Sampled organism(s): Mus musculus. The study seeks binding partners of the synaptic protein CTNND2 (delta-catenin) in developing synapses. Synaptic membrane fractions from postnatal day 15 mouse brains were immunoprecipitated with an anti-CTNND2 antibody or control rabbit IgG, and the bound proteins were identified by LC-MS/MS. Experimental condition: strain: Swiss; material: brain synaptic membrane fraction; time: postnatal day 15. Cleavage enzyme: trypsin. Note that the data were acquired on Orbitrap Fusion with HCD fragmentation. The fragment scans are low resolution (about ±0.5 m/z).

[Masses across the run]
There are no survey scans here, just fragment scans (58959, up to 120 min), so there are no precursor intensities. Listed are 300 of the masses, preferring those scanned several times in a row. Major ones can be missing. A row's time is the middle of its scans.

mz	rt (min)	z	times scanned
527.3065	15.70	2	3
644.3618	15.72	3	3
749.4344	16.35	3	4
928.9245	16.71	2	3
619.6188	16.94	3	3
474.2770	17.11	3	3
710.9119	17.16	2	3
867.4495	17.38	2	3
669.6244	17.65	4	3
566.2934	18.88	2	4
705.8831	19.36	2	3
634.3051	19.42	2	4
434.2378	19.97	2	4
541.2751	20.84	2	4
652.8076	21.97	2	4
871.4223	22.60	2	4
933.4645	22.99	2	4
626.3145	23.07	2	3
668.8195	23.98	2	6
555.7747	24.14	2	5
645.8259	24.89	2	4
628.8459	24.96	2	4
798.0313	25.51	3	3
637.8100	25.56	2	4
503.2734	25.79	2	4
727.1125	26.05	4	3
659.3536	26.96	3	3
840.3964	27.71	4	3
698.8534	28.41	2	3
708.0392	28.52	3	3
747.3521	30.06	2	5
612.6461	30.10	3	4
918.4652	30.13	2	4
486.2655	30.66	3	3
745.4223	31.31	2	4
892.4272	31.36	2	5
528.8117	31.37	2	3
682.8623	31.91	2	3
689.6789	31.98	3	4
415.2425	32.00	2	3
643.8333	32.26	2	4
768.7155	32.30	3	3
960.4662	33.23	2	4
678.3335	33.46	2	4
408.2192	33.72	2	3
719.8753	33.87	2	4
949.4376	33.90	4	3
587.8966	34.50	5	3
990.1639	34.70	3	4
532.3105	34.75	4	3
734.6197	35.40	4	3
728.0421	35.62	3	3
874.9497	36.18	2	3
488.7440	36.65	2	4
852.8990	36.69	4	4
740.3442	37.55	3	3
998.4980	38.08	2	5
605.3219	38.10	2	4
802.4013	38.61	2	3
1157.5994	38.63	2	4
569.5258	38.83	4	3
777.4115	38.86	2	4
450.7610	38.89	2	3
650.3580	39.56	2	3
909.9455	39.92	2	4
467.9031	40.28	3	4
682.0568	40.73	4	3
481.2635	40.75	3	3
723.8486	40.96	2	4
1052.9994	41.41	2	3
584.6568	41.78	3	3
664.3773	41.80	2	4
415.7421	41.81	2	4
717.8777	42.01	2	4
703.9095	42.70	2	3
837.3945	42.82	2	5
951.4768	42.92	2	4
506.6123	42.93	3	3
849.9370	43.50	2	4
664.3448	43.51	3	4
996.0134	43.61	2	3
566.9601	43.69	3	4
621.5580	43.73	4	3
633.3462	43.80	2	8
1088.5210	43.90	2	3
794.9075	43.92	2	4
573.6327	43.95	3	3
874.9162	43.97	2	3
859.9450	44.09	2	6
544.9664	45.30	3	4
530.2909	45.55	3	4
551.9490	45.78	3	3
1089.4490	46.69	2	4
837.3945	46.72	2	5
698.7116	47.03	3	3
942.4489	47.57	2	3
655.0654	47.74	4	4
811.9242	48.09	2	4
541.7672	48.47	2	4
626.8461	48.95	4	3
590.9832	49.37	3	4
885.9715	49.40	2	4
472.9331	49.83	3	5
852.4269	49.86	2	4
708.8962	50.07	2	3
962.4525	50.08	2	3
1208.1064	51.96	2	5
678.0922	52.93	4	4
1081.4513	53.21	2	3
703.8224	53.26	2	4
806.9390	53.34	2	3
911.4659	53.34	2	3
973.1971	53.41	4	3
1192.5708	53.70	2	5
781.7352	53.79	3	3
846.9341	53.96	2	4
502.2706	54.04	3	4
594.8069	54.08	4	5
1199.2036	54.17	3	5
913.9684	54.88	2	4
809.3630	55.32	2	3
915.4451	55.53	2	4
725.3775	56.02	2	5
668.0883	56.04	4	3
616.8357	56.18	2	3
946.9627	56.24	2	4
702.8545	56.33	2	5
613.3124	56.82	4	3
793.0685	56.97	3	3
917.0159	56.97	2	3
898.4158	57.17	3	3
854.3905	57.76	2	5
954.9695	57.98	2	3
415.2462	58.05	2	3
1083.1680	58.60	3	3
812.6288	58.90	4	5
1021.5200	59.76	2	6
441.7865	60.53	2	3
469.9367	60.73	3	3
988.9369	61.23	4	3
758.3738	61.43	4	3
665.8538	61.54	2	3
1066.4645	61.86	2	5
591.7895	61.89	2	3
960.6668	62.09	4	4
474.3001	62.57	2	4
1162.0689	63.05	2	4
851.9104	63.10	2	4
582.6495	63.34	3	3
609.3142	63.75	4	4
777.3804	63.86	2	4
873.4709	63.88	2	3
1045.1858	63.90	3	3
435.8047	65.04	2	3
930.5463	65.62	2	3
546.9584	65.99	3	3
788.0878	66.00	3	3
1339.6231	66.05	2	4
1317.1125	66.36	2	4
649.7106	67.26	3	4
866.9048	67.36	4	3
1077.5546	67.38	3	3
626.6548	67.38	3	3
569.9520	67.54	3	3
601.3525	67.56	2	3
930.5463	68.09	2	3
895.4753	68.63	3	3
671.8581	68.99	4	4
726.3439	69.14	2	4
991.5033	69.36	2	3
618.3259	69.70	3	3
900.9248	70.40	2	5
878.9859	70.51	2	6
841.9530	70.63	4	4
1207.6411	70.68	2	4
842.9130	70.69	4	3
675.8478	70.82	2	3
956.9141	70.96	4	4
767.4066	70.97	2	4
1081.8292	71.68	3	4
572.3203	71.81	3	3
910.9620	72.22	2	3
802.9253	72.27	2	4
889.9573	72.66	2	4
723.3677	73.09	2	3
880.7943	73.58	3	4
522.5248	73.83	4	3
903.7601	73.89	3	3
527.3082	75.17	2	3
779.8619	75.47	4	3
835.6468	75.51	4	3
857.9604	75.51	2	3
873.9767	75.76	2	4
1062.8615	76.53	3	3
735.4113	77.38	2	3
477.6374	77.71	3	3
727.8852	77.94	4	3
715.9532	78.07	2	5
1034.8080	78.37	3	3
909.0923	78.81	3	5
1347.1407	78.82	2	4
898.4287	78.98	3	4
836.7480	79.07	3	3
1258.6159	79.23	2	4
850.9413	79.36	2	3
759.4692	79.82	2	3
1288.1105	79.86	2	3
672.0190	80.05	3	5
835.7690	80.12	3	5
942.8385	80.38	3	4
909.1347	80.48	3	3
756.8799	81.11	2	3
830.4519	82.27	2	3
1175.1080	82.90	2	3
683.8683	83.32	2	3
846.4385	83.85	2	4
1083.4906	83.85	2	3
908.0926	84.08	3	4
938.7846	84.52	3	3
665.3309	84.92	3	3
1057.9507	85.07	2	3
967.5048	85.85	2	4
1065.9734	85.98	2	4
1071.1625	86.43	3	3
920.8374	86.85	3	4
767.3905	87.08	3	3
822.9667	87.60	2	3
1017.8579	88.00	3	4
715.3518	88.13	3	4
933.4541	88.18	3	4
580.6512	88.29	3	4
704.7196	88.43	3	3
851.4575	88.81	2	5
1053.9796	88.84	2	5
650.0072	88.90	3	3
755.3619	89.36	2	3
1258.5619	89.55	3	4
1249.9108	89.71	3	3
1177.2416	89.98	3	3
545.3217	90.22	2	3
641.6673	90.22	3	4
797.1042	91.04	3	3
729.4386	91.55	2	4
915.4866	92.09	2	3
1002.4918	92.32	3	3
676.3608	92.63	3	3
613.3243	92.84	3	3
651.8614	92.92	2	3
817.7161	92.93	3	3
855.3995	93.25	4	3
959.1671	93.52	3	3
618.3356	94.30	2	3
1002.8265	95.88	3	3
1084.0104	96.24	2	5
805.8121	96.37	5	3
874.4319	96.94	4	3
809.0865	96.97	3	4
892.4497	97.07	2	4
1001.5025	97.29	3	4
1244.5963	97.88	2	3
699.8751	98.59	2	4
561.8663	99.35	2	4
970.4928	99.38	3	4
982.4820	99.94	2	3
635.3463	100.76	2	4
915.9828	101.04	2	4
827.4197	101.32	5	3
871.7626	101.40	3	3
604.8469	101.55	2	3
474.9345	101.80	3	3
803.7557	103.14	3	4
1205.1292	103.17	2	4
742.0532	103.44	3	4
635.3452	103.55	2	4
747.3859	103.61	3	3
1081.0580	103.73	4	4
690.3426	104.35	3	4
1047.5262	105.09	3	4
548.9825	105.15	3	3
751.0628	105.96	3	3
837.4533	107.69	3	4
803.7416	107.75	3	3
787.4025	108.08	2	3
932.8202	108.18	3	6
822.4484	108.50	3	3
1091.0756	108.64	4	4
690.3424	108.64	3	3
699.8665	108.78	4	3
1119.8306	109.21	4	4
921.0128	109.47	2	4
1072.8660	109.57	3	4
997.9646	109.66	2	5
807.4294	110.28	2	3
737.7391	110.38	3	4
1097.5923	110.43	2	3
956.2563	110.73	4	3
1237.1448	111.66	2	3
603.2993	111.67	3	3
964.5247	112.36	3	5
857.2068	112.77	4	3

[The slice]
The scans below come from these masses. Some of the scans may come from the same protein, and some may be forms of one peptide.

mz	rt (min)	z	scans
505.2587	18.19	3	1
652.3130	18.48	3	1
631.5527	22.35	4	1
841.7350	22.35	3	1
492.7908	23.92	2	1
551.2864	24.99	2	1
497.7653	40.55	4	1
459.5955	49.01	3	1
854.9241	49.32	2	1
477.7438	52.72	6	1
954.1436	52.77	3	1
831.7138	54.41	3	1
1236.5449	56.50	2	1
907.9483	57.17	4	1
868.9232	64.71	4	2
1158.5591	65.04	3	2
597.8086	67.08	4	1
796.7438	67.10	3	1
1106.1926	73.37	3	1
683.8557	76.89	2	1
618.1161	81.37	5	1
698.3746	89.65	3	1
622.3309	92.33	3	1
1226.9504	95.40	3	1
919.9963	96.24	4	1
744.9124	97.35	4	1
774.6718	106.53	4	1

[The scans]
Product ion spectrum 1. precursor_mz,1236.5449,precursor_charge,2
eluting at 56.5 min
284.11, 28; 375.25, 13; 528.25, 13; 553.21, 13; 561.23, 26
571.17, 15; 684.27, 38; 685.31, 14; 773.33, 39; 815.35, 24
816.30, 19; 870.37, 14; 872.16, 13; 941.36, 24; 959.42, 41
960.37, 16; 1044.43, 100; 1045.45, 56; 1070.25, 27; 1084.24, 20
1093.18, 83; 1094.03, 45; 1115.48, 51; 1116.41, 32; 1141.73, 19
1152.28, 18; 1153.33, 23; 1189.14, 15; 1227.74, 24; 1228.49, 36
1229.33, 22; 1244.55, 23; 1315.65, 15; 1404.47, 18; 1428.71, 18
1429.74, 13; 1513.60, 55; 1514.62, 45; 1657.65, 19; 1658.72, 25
Identified fragments:
375.25  y3
561.23  y5
773.33  y7
1044.43  y10
1115.48  y11
1244.55  y12
1315.65  y13
1513.60  y15
1657.65  y17
1093.18  y22²⁺
571.17  b6
684.27  b7
815.35  b8
959.42  b10
1228.49  b13
1428.71  b15
553.21  b6-H2O
941.36  b10-H2O
1227.74  precursor-H2O²⁺
685.31  b7 M+1
960.37  b10 M+1
1045.45  y10 M+1
1116.41  y11 M+1
1229.33  b13 M+1
1429.74  b15 M+1
1514.62  y15 M+1
1658.72  y17 M+1
Best match: SAEPADLMGSPTAEAPSSPDGEEAR
Chance of being right: 0.99
Source protein: Arf-GAP with GTPase, ANK repeat and PH domain-containing protein 1 (Agap1, E9Q3K3)

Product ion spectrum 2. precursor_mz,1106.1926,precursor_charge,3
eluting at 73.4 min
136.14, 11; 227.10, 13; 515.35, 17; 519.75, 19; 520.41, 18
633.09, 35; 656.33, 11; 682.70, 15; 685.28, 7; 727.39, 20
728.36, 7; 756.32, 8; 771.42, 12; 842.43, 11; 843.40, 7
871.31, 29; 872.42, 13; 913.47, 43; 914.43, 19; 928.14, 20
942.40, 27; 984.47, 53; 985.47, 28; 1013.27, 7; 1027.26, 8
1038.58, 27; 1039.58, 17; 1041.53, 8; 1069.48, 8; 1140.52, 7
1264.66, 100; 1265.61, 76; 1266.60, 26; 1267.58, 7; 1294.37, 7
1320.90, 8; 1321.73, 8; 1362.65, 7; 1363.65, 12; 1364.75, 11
Identified fragments:
515.35  y5
771.42  y8
842.43  y9
1038.58  y11
519.75  y11²⁺
1264.66  y13
633.09  y13²⁺
1363.65  y14
682.70  y14²⁺
656.33  b7
727.39  b8
913.47  b9
984.47  b10
928.14  b18²⁺
1027.26  b20²⁺
728.36  b8 M+1
843.40  y9 M+1
914.43  b9 M+1
985.47  b10 M+1
1039.58  y11 M+1
1265.61  y13 M+1
1364.75  y14 M+1
Best match: HSSSGSLAWAPDDEVEADVVPEPVAGAQPAAEK
Chance of being right: 0.90
Source protein: Arf-GAP with GTPase, ANK repeat and PH domain-containing protein 1 (Agap1, E9Q3K3)

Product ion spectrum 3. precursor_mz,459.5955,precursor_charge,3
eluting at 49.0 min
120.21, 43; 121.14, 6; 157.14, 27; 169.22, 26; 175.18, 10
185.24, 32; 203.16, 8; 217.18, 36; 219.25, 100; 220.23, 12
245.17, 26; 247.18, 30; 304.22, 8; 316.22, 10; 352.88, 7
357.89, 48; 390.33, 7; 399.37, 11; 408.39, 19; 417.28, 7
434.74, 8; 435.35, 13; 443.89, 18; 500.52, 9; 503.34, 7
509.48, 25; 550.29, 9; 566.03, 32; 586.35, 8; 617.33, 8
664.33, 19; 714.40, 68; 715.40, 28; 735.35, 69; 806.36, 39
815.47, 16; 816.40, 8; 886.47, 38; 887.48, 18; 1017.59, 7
Identified fragments:
390.33  y3
503.34  y4
617.33  y5
714.40  y6
357.89  y6²⁺
815.47  y7
408.39  y7²⁺
886.47  y8
443.89  y8²⁺
1017.59  y9
509.48  y9²⁺
566.03  y10²⁺
247.18  b2
399.37  y7-H2O²⁺
434.74  y8-H2O²⁺
500.52  y9-H2O²⁺
219.25  a2
120.21  F immonium
715.40  y6 M+1
816.40  y7 M+1
887.48  y8 M+1
Best match: FVLMATPNLSRK
Chance of being right: 0.99
Source protein: Arf-GAP with GTPase, ANK repeat and PH domain-containing protein 1 (Agap1, E9Q3K3)

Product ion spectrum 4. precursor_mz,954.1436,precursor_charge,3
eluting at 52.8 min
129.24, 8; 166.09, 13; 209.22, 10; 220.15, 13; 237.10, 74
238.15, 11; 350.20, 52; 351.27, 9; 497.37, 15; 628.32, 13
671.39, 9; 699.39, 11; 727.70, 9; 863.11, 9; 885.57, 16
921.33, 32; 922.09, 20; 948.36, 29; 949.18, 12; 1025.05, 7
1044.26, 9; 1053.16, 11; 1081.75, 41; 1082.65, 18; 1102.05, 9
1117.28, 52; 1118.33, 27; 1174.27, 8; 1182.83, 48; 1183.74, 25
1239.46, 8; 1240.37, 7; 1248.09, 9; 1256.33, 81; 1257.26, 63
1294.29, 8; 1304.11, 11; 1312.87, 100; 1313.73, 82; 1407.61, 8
Identified fragments:
885.57  y14²⁺
1053.16  y17²⁺
1081.75  y18²⁺
1117.28  y19²⁺
1182.83  y20²⁺
1256.33  y21²⁺
1312.87  y22²⁺
921.33  y23³⁺
237.10  b2
350.20  b3
497.37  b4
628.32  b5
699.39  b6
727.70  b19³⁺
129.24  y1-H2O
1174.27  y20-NH3²⁺
209.22  a2
671.39  a6
1304.11  y22-NH3²⁺ or y22-H2O²⁺
948.36  precursor-H2O³⁺
351.27  b3 M+1
Best match: VHLFMAGGYDDRIPENVEHYKELK
Chance of being right: 0.90
Source protein: Alpha-1,3/1,6-mannosyltransferase ALG2 (Alg2, Q9DBE8)

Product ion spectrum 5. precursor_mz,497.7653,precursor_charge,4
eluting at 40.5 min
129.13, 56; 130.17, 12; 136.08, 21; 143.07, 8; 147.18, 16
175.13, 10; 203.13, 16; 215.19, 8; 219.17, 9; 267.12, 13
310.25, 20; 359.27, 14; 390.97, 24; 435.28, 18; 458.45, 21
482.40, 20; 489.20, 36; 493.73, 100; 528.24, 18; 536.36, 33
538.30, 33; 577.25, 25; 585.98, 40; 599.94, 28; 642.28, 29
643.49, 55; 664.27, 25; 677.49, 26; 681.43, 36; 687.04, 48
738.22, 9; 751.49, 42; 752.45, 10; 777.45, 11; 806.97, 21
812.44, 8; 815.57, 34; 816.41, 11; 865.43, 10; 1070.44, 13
Identified fragments:
175.13  y1
435.28  y3
536.36  y4
585.98  y9²⁺
390.97  y9³⁺
643.49  y10²⁺
687.04  y11²⁺
458.45  y11³⁺
751.49  y12²⁺
815.57  y13²⁺
865.43  y14²⁺
359.27  b3
677.49  b11²⁺
777.45  b13²⁺
Best match: KMVQESDLERHVTFLR
Chance of being right: 0.99
Source protein: Alpha-1,3/1,6-mannosyltransferase ALG2 (Alg2, Q9DBE8)

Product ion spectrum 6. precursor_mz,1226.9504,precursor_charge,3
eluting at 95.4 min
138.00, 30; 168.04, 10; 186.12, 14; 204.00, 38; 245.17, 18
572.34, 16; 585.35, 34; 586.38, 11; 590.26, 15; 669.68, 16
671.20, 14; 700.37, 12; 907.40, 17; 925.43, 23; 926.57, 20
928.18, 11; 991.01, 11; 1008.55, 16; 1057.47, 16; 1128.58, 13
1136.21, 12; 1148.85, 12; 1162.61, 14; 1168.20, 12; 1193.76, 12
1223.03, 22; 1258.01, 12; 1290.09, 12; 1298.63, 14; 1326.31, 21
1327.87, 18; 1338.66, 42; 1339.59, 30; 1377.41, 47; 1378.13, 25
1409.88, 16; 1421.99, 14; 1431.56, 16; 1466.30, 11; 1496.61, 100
Identified fragments: nothing assigned
Best match: no reliable match

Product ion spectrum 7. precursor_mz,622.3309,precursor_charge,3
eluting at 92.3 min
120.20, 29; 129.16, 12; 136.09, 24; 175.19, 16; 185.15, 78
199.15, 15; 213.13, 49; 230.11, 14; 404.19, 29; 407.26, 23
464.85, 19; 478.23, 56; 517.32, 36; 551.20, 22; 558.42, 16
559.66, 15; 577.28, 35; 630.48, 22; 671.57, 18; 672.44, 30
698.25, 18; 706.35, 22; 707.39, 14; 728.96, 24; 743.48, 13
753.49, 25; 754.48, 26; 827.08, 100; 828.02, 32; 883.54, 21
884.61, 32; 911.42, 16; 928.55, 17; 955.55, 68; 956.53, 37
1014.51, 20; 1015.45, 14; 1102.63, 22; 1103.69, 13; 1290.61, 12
Identified fragments:
175.19  y1
404.19  y3
517.32  y4
630.48  y5
743.48  y6
955.55  y8
478.23  y8²⁺
1102.63  y9
753.49  y12²⁺
827.08  y13²⁺
883.54  y14²⁺
213.13  b2
185.15  a2
120.20  F immonium
136.09  Y immonium
956.53  y8 M+1
1103.69  y9 M+1
Best match: VLFYCHFPDLLLTQR
Chance of being right: 0.99
Source protein: Alpha-1,3/1,6-mannosyltransferase ALG2 (Alg2, Q9DBE8)

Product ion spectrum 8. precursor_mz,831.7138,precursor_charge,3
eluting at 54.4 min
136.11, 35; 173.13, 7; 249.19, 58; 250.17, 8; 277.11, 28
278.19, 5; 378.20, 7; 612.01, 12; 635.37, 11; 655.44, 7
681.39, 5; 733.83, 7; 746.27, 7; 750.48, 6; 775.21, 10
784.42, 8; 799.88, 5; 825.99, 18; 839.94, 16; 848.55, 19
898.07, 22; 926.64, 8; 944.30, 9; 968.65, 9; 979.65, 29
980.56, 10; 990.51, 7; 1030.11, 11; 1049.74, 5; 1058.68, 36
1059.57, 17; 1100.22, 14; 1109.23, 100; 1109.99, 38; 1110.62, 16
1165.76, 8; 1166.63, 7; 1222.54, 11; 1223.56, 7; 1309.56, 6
Identified fragments:
635.37  y6
750.48  y7
1222.54  y11
612.01  y11²⁺
1309.56  y12
655.44  y12²⁺
784.42  y14²⁺
848.55  y15²⁺
898.07  y16²⁺
979.65  y17²⁺
1030.11  y18²⁺
1058.68  y19²⁺
1109.23  y20²⁺
277.11  b2
378.20  b3
926.64  b8
249.19  a2
1100.22  y20-H2O²⁺ or b20²⁺
825.99  precursor-H2O³⁺
136.11  Y immonium
1223.56  y11 M+1
Best match: YLTGTYVQEESPEDMDAGGRFK
Chance of being right: 0.99
Source protein: Arf-GAP with GTPase, ANK repeat and PH domain-containing protein 1 (Agap1, E9Q3K3)

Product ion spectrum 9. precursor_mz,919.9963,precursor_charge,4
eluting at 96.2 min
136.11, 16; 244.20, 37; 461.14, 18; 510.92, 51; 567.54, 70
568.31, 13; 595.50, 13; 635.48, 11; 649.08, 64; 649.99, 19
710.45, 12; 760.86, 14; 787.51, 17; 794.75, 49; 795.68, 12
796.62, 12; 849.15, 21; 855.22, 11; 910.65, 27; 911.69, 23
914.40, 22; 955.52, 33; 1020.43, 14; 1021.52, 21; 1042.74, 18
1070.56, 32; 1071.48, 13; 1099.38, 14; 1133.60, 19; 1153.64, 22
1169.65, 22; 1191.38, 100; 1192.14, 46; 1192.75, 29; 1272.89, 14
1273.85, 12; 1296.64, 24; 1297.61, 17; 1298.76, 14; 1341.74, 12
Identified fragments:
244.20  y2
1153.64  y10
1042.74  y19²⁺
1099.38  y20²⁺
1191.38  y22²⁺
794.75  y22³⁺
1272.89  y23²⁺
849.15  y23³⁺
1192.75  y32³⁺
595.50  b5
461.14  b8²⁺
1020.43  b9
510.92  b9²⁺
1133.60  b10
567.54  b10²⁺
1296.64  b11
649.08  b11²⁺
910.65  y8-NH3 or b16²⁺
136.11  Y immonium
1297.61  b11 M+1
Best match: TLSHRNPDVLYPSLNIGSFDLAIPEKIDDLVPK
Chance of being right: 0.90
Source protein: Alpha-1,3/1,6-mannosyltransferase ALG2 (Alg2, Q9DBE8)

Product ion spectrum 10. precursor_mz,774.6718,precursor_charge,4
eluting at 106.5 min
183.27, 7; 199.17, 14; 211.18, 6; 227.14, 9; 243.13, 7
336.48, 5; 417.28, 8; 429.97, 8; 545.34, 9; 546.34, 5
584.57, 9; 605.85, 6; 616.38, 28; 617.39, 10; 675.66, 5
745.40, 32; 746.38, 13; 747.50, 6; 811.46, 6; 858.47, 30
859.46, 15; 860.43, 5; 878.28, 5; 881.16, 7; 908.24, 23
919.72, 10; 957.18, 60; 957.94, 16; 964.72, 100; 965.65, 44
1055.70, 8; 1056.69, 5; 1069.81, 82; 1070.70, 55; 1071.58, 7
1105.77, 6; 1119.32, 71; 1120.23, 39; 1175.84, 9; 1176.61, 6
Identified fragments:
858.47  y8
429.97  y8²⁺
957.18  y9
908.24  y17²⁺
605.85  y17³⁺
964.72  y18²⁺
919.72  y25³⁺
881.16  b7
584.57  b10²⁺
1069.81  b19²⁺
1119.32  b20²⁺
859.46  y8 M+1
Best match: QPLEREQCLALLALGARLYVGGTEELPR
Chance of being right: 0.90
Source protein: ubiquitinyl hydrolase 1 (Usp35, M0QWN7)

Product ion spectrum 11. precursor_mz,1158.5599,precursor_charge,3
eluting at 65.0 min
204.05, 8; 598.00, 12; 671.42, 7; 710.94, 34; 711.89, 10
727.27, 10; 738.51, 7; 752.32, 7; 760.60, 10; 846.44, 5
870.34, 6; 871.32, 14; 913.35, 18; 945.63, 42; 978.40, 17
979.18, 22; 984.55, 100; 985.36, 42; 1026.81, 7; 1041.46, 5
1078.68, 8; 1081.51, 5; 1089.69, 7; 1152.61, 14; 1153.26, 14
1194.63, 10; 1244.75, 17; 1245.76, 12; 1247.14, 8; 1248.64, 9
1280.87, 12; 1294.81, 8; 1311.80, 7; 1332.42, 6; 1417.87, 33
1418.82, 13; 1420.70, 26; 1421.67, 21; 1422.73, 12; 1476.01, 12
Identified fragments:
671.42  y6
1194.63  y12
598.00  y12²⁺
1420.70  y14
710.94  y14²⁺
760.60  y15²⁺
1280.87  y25²⁺
727.27  b8
913.35  b9
984.55  b10
1026.81  b20²⁺
985.36  b10 M+1
1421.67  y14 M+1
Best match: HSSSGSLAWAPDDEVEADVVPEPVAGAQPAAEKR at M+1
Chance of being right: 0.90
Source protein: Arf-GAP with GTPase, ANK repeat and PH domain-containing protein 1 (Agap1, E9Q3K3)

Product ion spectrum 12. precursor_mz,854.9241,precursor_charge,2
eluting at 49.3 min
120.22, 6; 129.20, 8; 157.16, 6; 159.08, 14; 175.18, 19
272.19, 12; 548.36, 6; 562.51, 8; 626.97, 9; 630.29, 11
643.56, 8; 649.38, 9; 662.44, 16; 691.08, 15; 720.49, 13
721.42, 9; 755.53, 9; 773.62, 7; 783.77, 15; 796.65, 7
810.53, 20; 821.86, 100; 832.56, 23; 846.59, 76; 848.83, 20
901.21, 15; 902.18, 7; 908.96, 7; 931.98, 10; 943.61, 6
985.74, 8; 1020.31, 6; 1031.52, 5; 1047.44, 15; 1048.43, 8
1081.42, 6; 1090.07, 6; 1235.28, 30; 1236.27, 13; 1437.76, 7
Identified fragments:
175.18  y1
662.44  y5
1437.76  y12
272.19  b2
1047.44  b9
157.16  y1-H2O
129.20  a1
120.22  F immonium
159.08  W immonium
1048.43  b9 M+1
Best match: RDAFVNSQEWTLSR
Chance of being right: 0.60
Source protein: Arf-GAP with GTPase, ANK repeat and PH domain-containing protein 1 (Agap1, E9Q3K3), if the peptide is right

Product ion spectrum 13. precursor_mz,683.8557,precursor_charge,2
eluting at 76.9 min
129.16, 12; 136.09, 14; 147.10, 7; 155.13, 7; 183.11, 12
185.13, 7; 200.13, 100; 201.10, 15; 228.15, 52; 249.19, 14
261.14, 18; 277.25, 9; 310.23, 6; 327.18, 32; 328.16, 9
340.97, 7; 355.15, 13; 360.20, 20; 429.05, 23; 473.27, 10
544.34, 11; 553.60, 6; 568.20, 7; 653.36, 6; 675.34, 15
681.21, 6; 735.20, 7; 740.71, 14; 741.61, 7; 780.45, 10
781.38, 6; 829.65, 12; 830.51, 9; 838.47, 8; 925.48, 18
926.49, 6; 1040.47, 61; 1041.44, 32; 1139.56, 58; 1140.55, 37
Identified fragments:
147.10  y1
261.14  y2
360.20  y3
473.27  y4
544.34  y5
675.34  y6
838.47  y7
925.48  y8
1040.47  y9
1139.56  y10
228.15  b2
327.18  b3
129.16  y1-H2O
310.23  b3-NH3
200.13  a2
136.09  Y immonium
926.49  y8 M+1
1041.44  y9 M+1
1140.55  y10 M+1
Best match: NLVDSYMAIVNK
Chance of being right: 0.99
Source protein: Dynamin-1 (Dnm1, P39053)

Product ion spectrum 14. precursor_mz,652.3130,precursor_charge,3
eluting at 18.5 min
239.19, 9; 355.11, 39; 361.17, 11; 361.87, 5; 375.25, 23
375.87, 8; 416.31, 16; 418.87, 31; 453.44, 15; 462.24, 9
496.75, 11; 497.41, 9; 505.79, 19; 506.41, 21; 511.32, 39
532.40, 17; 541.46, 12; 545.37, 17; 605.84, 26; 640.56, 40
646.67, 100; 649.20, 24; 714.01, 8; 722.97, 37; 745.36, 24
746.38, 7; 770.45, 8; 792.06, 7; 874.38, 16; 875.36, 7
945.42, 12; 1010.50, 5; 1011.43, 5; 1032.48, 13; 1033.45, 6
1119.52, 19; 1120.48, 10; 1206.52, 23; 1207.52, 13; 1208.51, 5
Identified fragments:
416.31  y4
545.37  y5
745.36  y7
874.38  y8
945.42  y9
1032.48  y10
1119.52  y11
1206.52  y12
722.97  y14²⁺
511.32  b5
375.25  b7²⁺
418.87  b8²⁺
462.24  b9²⁺
1010.50  b10
505.79  b10²⁺
541.46  b11²⁺
361.17  b11³⁺
605.84  b12²⁺
649.20  b13²⁺
770.45  b15²⁺
714.01  y14-H2O²⁺
453.44  b9-H2O²⁺
496.75  b10-H2O²⁺
532.40  b11-H2O²⁺
640.56  b13-H2O²⁺
646.67  precursor-H2O³⁺
746.38  y7 M+1
875.36  y8 M+1
1033.45  y10 M+1
1120.48  y11 M+1
1207.52  y12 M+1
Best match: RAPADTHSSSAESIEGSPR
Chance of being right: 0.99
Source protein: Arf-GAP with GTPase, ANK repeat and PH domain-containing protein 1 (Agap1, E9Q3K3)

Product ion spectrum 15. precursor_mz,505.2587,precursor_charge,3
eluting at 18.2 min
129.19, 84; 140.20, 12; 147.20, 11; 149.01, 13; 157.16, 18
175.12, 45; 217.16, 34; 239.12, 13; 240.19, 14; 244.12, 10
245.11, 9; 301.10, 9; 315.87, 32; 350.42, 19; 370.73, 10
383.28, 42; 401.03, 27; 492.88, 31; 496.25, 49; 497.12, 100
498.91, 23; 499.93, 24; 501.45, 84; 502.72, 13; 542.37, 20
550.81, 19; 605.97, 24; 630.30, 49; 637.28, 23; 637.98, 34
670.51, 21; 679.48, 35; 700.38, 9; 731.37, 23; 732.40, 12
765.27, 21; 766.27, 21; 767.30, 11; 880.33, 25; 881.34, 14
Identified fragments:
175.12  y1
497.12  b5
498.91  b10²⁺
542.37  b11²⁺
670.51  b13²⁺
157.16  b3²⁺ or y1-H2O
Best match: QALIAPGDTESQQR
Chance of being right: 0.45
Lower-ranked matches: GVEQQDGAVPEKTR - 0.30
The fragments do not clearly separate these candidates.
Source protein: Talin-2 (Tln2, Q71LX4), if the peptide is right

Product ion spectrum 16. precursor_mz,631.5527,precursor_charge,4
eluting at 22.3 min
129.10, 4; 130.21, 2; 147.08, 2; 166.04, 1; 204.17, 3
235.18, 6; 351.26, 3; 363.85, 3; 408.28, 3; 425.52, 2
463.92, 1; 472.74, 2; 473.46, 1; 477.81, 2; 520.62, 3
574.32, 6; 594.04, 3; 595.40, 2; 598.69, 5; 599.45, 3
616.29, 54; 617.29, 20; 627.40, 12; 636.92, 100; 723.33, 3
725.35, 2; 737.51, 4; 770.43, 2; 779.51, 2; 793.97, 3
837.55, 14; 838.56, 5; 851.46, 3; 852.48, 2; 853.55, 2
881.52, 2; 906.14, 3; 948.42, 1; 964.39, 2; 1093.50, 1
Identified fragments:
147.08  y1
204.17  y2
351.26  y3
723.33  y6
851.46  y7
964.39  y8
1093.50  y9
737.51  y12²⁺
793.97  y13²⁺
837.55  y14²⁺
906.14  y15²⁺
636.92  y16³⁺
616.29  b5
627.40  precursor-H2O⁴⁺
617.29  b5 M+1
Best match: RESQDPHSIHDKELQDQEFGK
Chance of being right: 0.99
Source protein: 182 kDa tankyrase-1-binding protein (Tnks1bp1, P58871)

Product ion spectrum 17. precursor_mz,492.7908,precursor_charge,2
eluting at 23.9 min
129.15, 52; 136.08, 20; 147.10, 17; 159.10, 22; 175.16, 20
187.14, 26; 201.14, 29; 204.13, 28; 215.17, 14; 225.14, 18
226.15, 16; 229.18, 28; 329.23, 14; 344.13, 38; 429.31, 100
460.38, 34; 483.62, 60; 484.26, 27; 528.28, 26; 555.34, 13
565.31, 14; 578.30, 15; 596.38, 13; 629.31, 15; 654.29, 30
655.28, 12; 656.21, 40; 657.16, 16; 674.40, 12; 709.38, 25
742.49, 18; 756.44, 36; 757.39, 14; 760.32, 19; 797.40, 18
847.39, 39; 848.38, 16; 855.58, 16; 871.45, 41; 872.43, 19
Identified fragments:
147.10  y1
204.13  y2
429.31  y4
215.17  y4²⁺
528.28  y5
756.44  y7
871.45  y8
229.18  b2
344.13  b3
129.15  y1-H2O
187.14  y2-NH3
201.14  a2
483.62  precursor-H2O²⁺
757.39  y7 M+1
872.43  y8 M+1
Best match: IDDLVPKGK
Chance of being right: 0.99
Source protein: Alpha-1,3/1,6-mannosyltransferase ALG2 (Alg2, Q9DBE8)

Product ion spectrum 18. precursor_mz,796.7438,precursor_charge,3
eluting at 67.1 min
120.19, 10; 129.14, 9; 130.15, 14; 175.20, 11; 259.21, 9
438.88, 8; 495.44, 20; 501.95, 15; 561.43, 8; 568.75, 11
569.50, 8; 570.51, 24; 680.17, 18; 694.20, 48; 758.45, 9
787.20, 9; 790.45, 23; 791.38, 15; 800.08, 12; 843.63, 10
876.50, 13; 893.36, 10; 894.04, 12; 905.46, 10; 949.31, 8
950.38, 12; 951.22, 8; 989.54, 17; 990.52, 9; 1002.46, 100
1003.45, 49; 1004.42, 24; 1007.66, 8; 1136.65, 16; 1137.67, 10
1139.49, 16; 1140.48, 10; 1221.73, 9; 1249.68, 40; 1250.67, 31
Identified fragments:
175.20  y1
790.45  y8
905.46  y9
1002.46  y10
501.95  y10²⁺
1139.49  y11
570.51  y11²⁺
876.50  b8
438.88  b8²⁺
989.54  b9
1136.65  b10
568.75  b10²⁺
1249.68  b11
694.20  b12²⁺
800.08  b14²⁺
894.04  b16²⁺
950.38  b17²⁺
1007.66  b19²⁺
495.44  b9²⁺ or b13³⁺
120.19  F immonium
791.38  y8 M+1
990.52  b9 M+1
1003.45  y10 M+1
1137.67  b10 M+1
1140.48  y11 M+1
1250.67  b11 M+1
Best match: SRVYSPSVLFLHPDMGIGGAER
Chance of being right: 0.99
Source protein: Alpha-1,3/1,6-mannosyltransferase ALG2 (Alg2, Q9DBE8)

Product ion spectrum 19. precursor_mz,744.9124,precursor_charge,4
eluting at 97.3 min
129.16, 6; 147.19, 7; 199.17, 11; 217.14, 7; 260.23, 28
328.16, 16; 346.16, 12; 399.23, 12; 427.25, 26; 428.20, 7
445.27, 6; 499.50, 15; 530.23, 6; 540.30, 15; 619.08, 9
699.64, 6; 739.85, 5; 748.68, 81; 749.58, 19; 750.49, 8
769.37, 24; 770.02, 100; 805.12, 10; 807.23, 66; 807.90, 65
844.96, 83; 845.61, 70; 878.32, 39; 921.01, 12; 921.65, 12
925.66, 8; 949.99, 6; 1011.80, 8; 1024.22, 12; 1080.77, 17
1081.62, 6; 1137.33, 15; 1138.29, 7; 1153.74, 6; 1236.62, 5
Identified fragments:
147.19  y1
260.23  y2
748.68  y13²⁺
499.50  y13³⁺
805.12  y14²⁺
925.66  y16²⁺
1011.80  y18²⁺
1153.74  y21²⁺
807.23  y22³⁺
844.96  y23³⁺
878.32  y24³⁺
921.01  y25³⁺
949.99  y26³⁺
217.14  b2
346.16  b3
129.16  y1-H2O
199.17  b2-H2O
328.16  b3-H2O
427.25  b4-H2O
540.30  b5-H2O
428.20  b4-H2O M+1
Best match: ESEVLIGNLGDKLIPPQDILRDVSDLK
Chance of being right: 0.99
Source protein: Exocyst complex component 4 (Exoc4, O35382)

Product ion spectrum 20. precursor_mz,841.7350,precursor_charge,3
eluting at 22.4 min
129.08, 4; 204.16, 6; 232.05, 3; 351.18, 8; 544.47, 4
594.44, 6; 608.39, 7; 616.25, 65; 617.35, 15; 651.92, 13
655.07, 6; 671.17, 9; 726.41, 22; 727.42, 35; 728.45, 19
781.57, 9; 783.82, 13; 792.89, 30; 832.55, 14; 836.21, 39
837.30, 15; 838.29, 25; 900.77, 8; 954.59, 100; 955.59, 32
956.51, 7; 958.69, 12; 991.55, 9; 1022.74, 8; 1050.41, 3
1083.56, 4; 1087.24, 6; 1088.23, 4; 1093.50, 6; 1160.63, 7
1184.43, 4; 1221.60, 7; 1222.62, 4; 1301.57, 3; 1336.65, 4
The same neutral mass as scan 16, at another charge and at about the same time. The peaks in common include scan 16's b5, y2, y3 and y9.
Identified fragments:
204.16  y2
351.18  y3
608.39  y5
1093.50  y9
1221.60  y10
1336.65  y11
954.59  y16²⁺
1184.43  y20²⁺
616.25  b5
1050.41  b9
594.44  b10²⁺
651.92  b11²⁺
900.77  b15²⁺
958.69  b16²⁺
1022.74  b17²⁺
1087.24  b18²⁺
1160.63  b19²⁺
783.82  y20-H2O³⁺
832.55  b7-H2O
617.35  b5 M+1
1222.62  y10 M+1
Best match: RESQDPHSIHDKELQDQEFGK
Chance of being right: 0.99
Source protein: 182 kDa tankyrase-1-binding protein (Tnks1bp1, P58871)

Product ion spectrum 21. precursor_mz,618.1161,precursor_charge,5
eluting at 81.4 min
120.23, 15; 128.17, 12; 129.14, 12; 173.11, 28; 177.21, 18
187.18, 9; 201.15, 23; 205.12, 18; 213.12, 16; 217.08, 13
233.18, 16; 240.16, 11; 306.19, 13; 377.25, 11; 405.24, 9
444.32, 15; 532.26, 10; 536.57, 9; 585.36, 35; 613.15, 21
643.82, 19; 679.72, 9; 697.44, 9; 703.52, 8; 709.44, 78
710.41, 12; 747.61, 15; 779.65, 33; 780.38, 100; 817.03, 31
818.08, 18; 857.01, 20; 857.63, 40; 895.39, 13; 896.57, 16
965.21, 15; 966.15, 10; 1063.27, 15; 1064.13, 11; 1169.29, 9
Identified fragments:
444.32  y4
709.44  y6
679.72  y11²⁺
779.65  y13²⁺
896.57  y15²⁺
965.21  y16²⁺
643.82  y16³⁺
1063.27  y18²⁺
747.61  y19³⁺
1169.29  y20²⁺
201.15  b2
405.24  b4
817.03  y21-H2O³⁺
240.16  b3-H2O
173.11  a2
377.25  a4
120.23  F immonium
710.41  y6 M+1
Best match: VTGFLCEPDPVHFSEAMEKFIHKPSLK
Chance of being right: 0.90
Source protein: Alpha-1,3/1,6-mannosyltransferase ALG2 (Alg2, Q9DBE8)

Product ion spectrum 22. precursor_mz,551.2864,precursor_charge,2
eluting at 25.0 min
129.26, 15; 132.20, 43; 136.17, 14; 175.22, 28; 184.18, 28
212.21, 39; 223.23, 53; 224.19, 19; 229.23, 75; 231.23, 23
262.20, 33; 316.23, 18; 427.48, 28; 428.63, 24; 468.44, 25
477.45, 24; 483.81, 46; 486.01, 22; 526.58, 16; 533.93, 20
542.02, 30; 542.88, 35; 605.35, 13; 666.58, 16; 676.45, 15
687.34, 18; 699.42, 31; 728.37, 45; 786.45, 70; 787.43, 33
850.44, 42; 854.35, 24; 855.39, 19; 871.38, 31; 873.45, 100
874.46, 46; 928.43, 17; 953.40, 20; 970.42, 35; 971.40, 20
Identified fragments:
132.20  y1
231.23  y2
699.42  y7
786.45  y8
873.45  y9
229.23  b2
316.23  b3
687.34  b7
871.38  b9
970.42  b10
854.35  b9-NH3
953.40  b10-NH3
787.43  y8 M+1
874.46  y9 M+1
971.40  b10 M+1
Best match: NNSSGRAPSVI
Chance of being right: 0.99
Source protein: Arf-GAP with GTPase, ANK repeat and PH domain-containing protein 1 (Agap1, E9Q3K3)

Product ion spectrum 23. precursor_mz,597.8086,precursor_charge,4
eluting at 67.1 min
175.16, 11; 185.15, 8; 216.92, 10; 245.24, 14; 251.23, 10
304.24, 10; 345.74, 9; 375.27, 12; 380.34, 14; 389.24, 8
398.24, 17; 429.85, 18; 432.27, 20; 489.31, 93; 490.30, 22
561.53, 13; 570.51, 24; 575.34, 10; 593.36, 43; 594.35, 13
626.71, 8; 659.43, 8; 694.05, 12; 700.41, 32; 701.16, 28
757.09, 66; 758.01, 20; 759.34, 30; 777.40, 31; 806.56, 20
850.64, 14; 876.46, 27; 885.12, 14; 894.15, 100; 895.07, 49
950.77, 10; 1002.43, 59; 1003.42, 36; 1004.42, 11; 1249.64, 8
Same neutral mass as scan 18, in a different charge state and at about the same time. Recurring here: that scan's b8, b11, b12²⁺, b16²⁺, b17²⁺, y1, y10 and y11²⁺.
Identified fragments:
175.16  y1
304.24  y2
375.27  y3
432.27  y4
216.92  y4²⁺
489.31  y5
245.24  y5²⁺
659.43  y7
1002.43  y10
570.51  y11²⁺
626.71  y12²⁺
700.41  y13²⁺
757.09  y14²⁺
806.56  y15²⁺
593.36  b5
345.74  b6²⁺
777.40  b7
389.24  b7²⁺
876.46  b8
1249.64  b11
694.05  b12²⁺
894.15  b16²⁺
950.77  b17²⁺
575.34  b5-H2O
759.34  b7-H2O
885.12  b16-H2O²⁺
490.30  y5 M+1
594.35  b5 M+1
1003.42  y10 M+1
Best match: SRVYSPSVLFLHPDMGIGGAER
Chance of being right: 0.99
Source protein: Alpha-1,3/1,6-mannosyltransferase ALG2 (Alg2, Q9DBE8)

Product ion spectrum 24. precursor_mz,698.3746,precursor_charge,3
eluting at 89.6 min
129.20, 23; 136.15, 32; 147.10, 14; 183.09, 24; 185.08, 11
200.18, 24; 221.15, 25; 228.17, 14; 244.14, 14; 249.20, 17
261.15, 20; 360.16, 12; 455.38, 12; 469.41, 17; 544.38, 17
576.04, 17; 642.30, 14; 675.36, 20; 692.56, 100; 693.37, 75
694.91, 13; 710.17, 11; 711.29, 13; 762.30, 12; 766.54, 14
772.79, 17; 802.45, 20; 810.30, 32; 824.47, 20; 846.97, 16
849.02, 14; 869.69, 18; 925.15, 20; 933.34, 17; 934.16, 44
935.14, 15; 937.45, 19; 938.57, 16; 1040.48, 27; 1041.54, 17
Against scan 13, the neutral mass is about 726.41 Da heavier. Shared peaks include that scan's y1, y2, y3, y5, y6 and y9.
Identified fragments:
147.10  y1
261.15  y2
360.16  y3
544.38  y5
675.36  y6
1040.48  y9
762.30  y13²⁺
933.34  y16²⁺
228.17  b2
710.17  b12²⁺
244.14  y2-NH3
824.47  b7-NH3
937.45  b8-NH3
576.04  b10-H2O²⁺
766.54  b13-H2O²⁺
200.18  a2
692.56  precursor-H2O³⁺
136.15  Y immonium
1041.54  y9 M+1
Best match: QVETIRNLVDSYMAIVNK
Chance of being right: 0.99
Source protein: Dynamin-1 (Dnm1, P39053)

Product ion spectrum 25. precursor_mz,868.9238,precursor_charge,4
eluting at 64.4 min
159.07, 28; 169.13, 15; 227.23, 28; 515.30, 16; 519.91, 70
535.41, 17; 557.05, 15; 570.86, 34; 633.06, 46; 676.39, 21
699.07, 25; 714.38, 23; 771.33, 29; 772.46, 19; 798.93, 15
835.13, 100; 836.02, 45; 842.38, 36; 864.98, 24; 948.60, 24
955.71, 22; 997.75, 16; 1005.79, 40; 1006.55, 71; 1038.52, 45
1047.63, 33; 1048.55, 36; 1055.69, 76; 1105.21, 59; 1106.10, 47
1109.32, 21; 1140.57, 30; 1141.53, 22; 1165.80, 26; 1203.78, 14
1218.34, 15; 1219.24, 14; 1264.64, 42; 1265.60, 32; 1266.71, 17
Compared with scan 2, the neutral mass is about 156.11 Da heavier. The peaks in common include scan 2's y5, y8, y9, y11, y11²⁺ and y13. Moved by the same mass, divided by the ion's charge: that scan's b10 to 1140.57 (b11 here), b18²⁺ to 1005.79 (b19²⁺ here), b20²⁺ to 1105.21 (b21²⁺ here).
Identified fragments:
515.30  y5
714.38  y7
771.33  y8
842.38  y9
1038.52  y11
519.91  y11²⁺
1264.64  y13
535.41  b10²⁺
1140.57  b11
570.86  b11²⁺
798.93  b15²⁺
948.60  b18²⁺
1005.79  b19²⁺
1055.69  b20²⁺
1105.21  b21²⁺
1218.34  b23²⁺
633.06  y13²⁺ or b18³⁺
159.07  W immonium
1141.53  b11 M+1
1265.60  y13 M+1
Best match: RHSSSGSLAWAPDDEVEADVVPEPVAGAQPAAEK
Chance of being right: 0.99
Source protein: Arf-GAP with GTPase, ANK repeat and PH domain-containing protein 1 (Agap1, E9Q3K3)

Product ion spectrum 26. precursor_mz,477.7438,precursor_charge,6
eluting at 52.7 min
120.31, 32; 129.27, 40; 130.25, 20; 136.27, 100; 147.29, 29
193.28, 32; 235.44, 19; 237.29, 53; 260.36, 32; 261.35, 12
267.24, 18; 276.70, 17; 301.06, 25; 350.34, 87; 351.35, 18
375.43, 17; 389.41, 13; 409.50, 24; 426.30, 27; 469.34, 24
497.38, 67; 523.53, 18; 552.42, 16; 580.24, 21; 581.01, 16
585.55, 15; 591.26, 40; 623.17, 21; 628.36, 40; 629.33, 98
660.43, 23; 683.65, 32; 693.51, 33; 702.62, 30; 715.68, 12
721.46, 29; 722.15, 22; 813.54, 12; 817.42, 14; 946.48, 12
Identified fragments:
147.29  y1
260.36  y2
389.41  y3
409.50  y6²⁺
946.48  y7
523.53  y8²⁺
693.51  y11²⁺
552.42  y13³⁺
629.33  y15³⁺
683.65  y16³⁺
702.62  y17³⁺
237.29  b2
350.34  b3
497.38  b4
628.36  b5
813.54  b8
129.27  y1-H2O
120.31  F immonium
136.27  Y immonium
351.35  b3 M+1
Best match: VHLFMAGGYDDRIPENVEHYKELK at M+1
Chance of being right: 0.98
Source protein: Alpha-1,3/1,6-mannosyltransferase ALG2 (Alg2, Q9DBE8)

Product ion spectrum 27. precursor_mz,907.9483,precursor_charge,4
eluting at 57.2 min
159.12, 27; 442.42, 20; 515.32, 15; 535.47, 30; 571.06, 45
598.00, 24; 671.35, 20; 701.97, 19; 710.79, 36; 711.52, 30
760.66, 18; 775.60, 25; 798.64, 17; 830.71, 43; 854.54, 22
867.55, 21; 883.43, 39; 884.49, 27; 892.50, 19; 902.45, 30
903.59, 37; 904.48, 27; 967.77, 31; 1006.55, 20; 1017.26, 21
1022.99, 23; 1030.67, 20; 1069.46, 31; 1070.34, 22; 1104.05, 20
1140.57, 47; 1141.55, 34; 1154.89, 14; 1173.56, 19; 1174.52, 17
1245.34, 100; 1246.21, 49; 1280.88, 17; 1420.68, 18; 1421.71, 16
Relative to scan 25, the neutral mass is about 156.10 Da heavier. The peaks in common include that scan's b10²⁺, b11 and b11²⁺. Shifted by that mass, divided by the ion's charge: scan 25's y5 to 671.35 (y6 here), y11²⁺ to 598.00 (y12²⁺ here), y13 to 1420.68 (y14 here).
Identified fragments:
671.35  y6
598.00  y12²⁺
1420.68  y14
710.79  y14²⁺
760.66  y15²⁺
867.55  y17²⁺
967.77  y19²⁺
1017.26  y20²⁺
1245.34  y24²⁺
830.71  y24³⁺
1280.88  y25²⁺
883.43  b9
442.42  b9²⁺
1069.46  b10
535.47  b10²⁺
1140.57  b11
571.06  b11²⁺
159.12  W immonium
884.49  b9 M+1
1070.34  b10 M+1
1141.55  b11 M+1
1421.71  y14 M+1
Best match: RHSSSGSLAWAPDDEVEADVVPEPVAGAQPAAEKR
Chance of being right: 0.90
Source protein: Arf-GAP with GTPase, ANK repeat and PH domain-containing protein 1 (Agap1, E9Q3K3)

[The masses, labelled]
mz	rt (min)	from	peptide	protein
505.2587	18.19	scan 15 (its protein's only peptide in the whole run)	QALIAPGDTESQQR (only a guess)	Tln2, if the peptide is right (rests on one peptide)
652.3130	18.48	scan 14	RAPADTHSSSAESIEGSPR	Agap1
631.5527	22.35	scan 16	RESQDPHSIHDKELQDQEFGK	Tnks1bp1
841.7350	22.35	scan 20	RESQDPHSIHDKELQDQEFGK	Tnks1bp1
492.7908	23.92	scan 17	IDDLVPKGK	Alg2
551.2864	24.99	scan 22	NNSSGRAPSVI	Agap1
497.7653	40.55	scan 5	KMVQESDLERHVTFLR	Alg2
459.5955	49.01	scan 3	FVLMATPNLSRK	Agap1
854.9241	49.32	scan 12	RDAFVNSQEWTLSR (uncertain)	Agap1, if the peptide is right
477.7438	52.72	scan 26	VHLFMAGGYDDRIPENVEHYKELK at M+1	Alg2
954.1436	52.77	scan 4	VHLFMAGGYDDRIPENVEHYKELK	Alg2
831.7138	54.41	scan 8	YLTGTYVQEESPEDMDAGGRFK	Agap1
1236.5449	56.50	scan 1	SAEPADLMGSPTAEAPSSPDGEEAR	Agap1
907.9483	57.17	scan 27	RHSSSGSLAWAPDDEVEADVVPEPVAGAQPAAEKR	Agap1
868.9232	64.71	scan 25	RHSSSGSLAWAPDDEVEADVVPEPVAGAQPAAEK	Agap1
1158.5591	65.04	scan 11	HSSSGSLAWAPDDEVEADVVPEPVAGAQPAAEKR at M+1	Agap1
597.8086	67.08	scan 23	SRVYSPSVLFLHPDMGIGGAER	Alg2
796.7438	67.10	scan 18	SRVYSPSVLFLHPDMGIGGAER	Alg2
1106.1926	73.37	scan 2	HSSSGSLAWAPDDEVEADVVPEPVAGAQPAAEK	Agap1
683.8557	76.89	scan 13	NLVDSYMAIVNK	Dnm1
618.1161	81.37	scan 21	VTGFLCEPDPVHFSEAMEKFIHKPSLK	Alg2
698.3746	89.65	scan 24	QVETIRNLVDSYMAIVNK	Dnm1
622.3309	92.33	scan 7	VLFYCHFPDLLLTQR	Alg2
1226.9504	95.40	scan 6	not assigned	-
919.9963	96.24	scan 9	TLSHRNPDVLYPSLNIGSFDLAIPEKIDDLVPK	Alg2
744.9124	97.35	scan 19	ESEVLIGNLGDKLIPPQDILRDVSDLK	Exoc4
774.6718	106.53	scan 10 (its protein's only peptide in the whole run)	QPLEREQCLALLALGARLYVGGTEELPR	Usp35 (rests on one peptide)

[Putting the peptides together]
- Scans 1, 2, 3, 8, 11, 14, 22, 25 and 27: 9 peptides of Arf-GAP with GTPase, ANK repeat and PH domain-containing protein 1 (Agap1, E9Q3K3). These scans cover residues 107-131, 160-194, 283-301, 339-360, 1030-1041 and 1046-1056 of its 1056 residues. Scan 12 may belong here too.
- Scans 4, 5, 7, 9, 17, 18, 21, 23 and 26: 7 peptides of Alpha-1,3/1,6-mannosyltransferase ALG2 (Alg2, Q9DBE8). These scans cover residues 10-31, 133-147, 190-224, 262-301 and 357-383 of its 415 residues.
- Scans 13 and 24: 2 peptides of Dynamin-1 (Dnm1, P39053). These scans cover residues 658-675 of its 867 residues.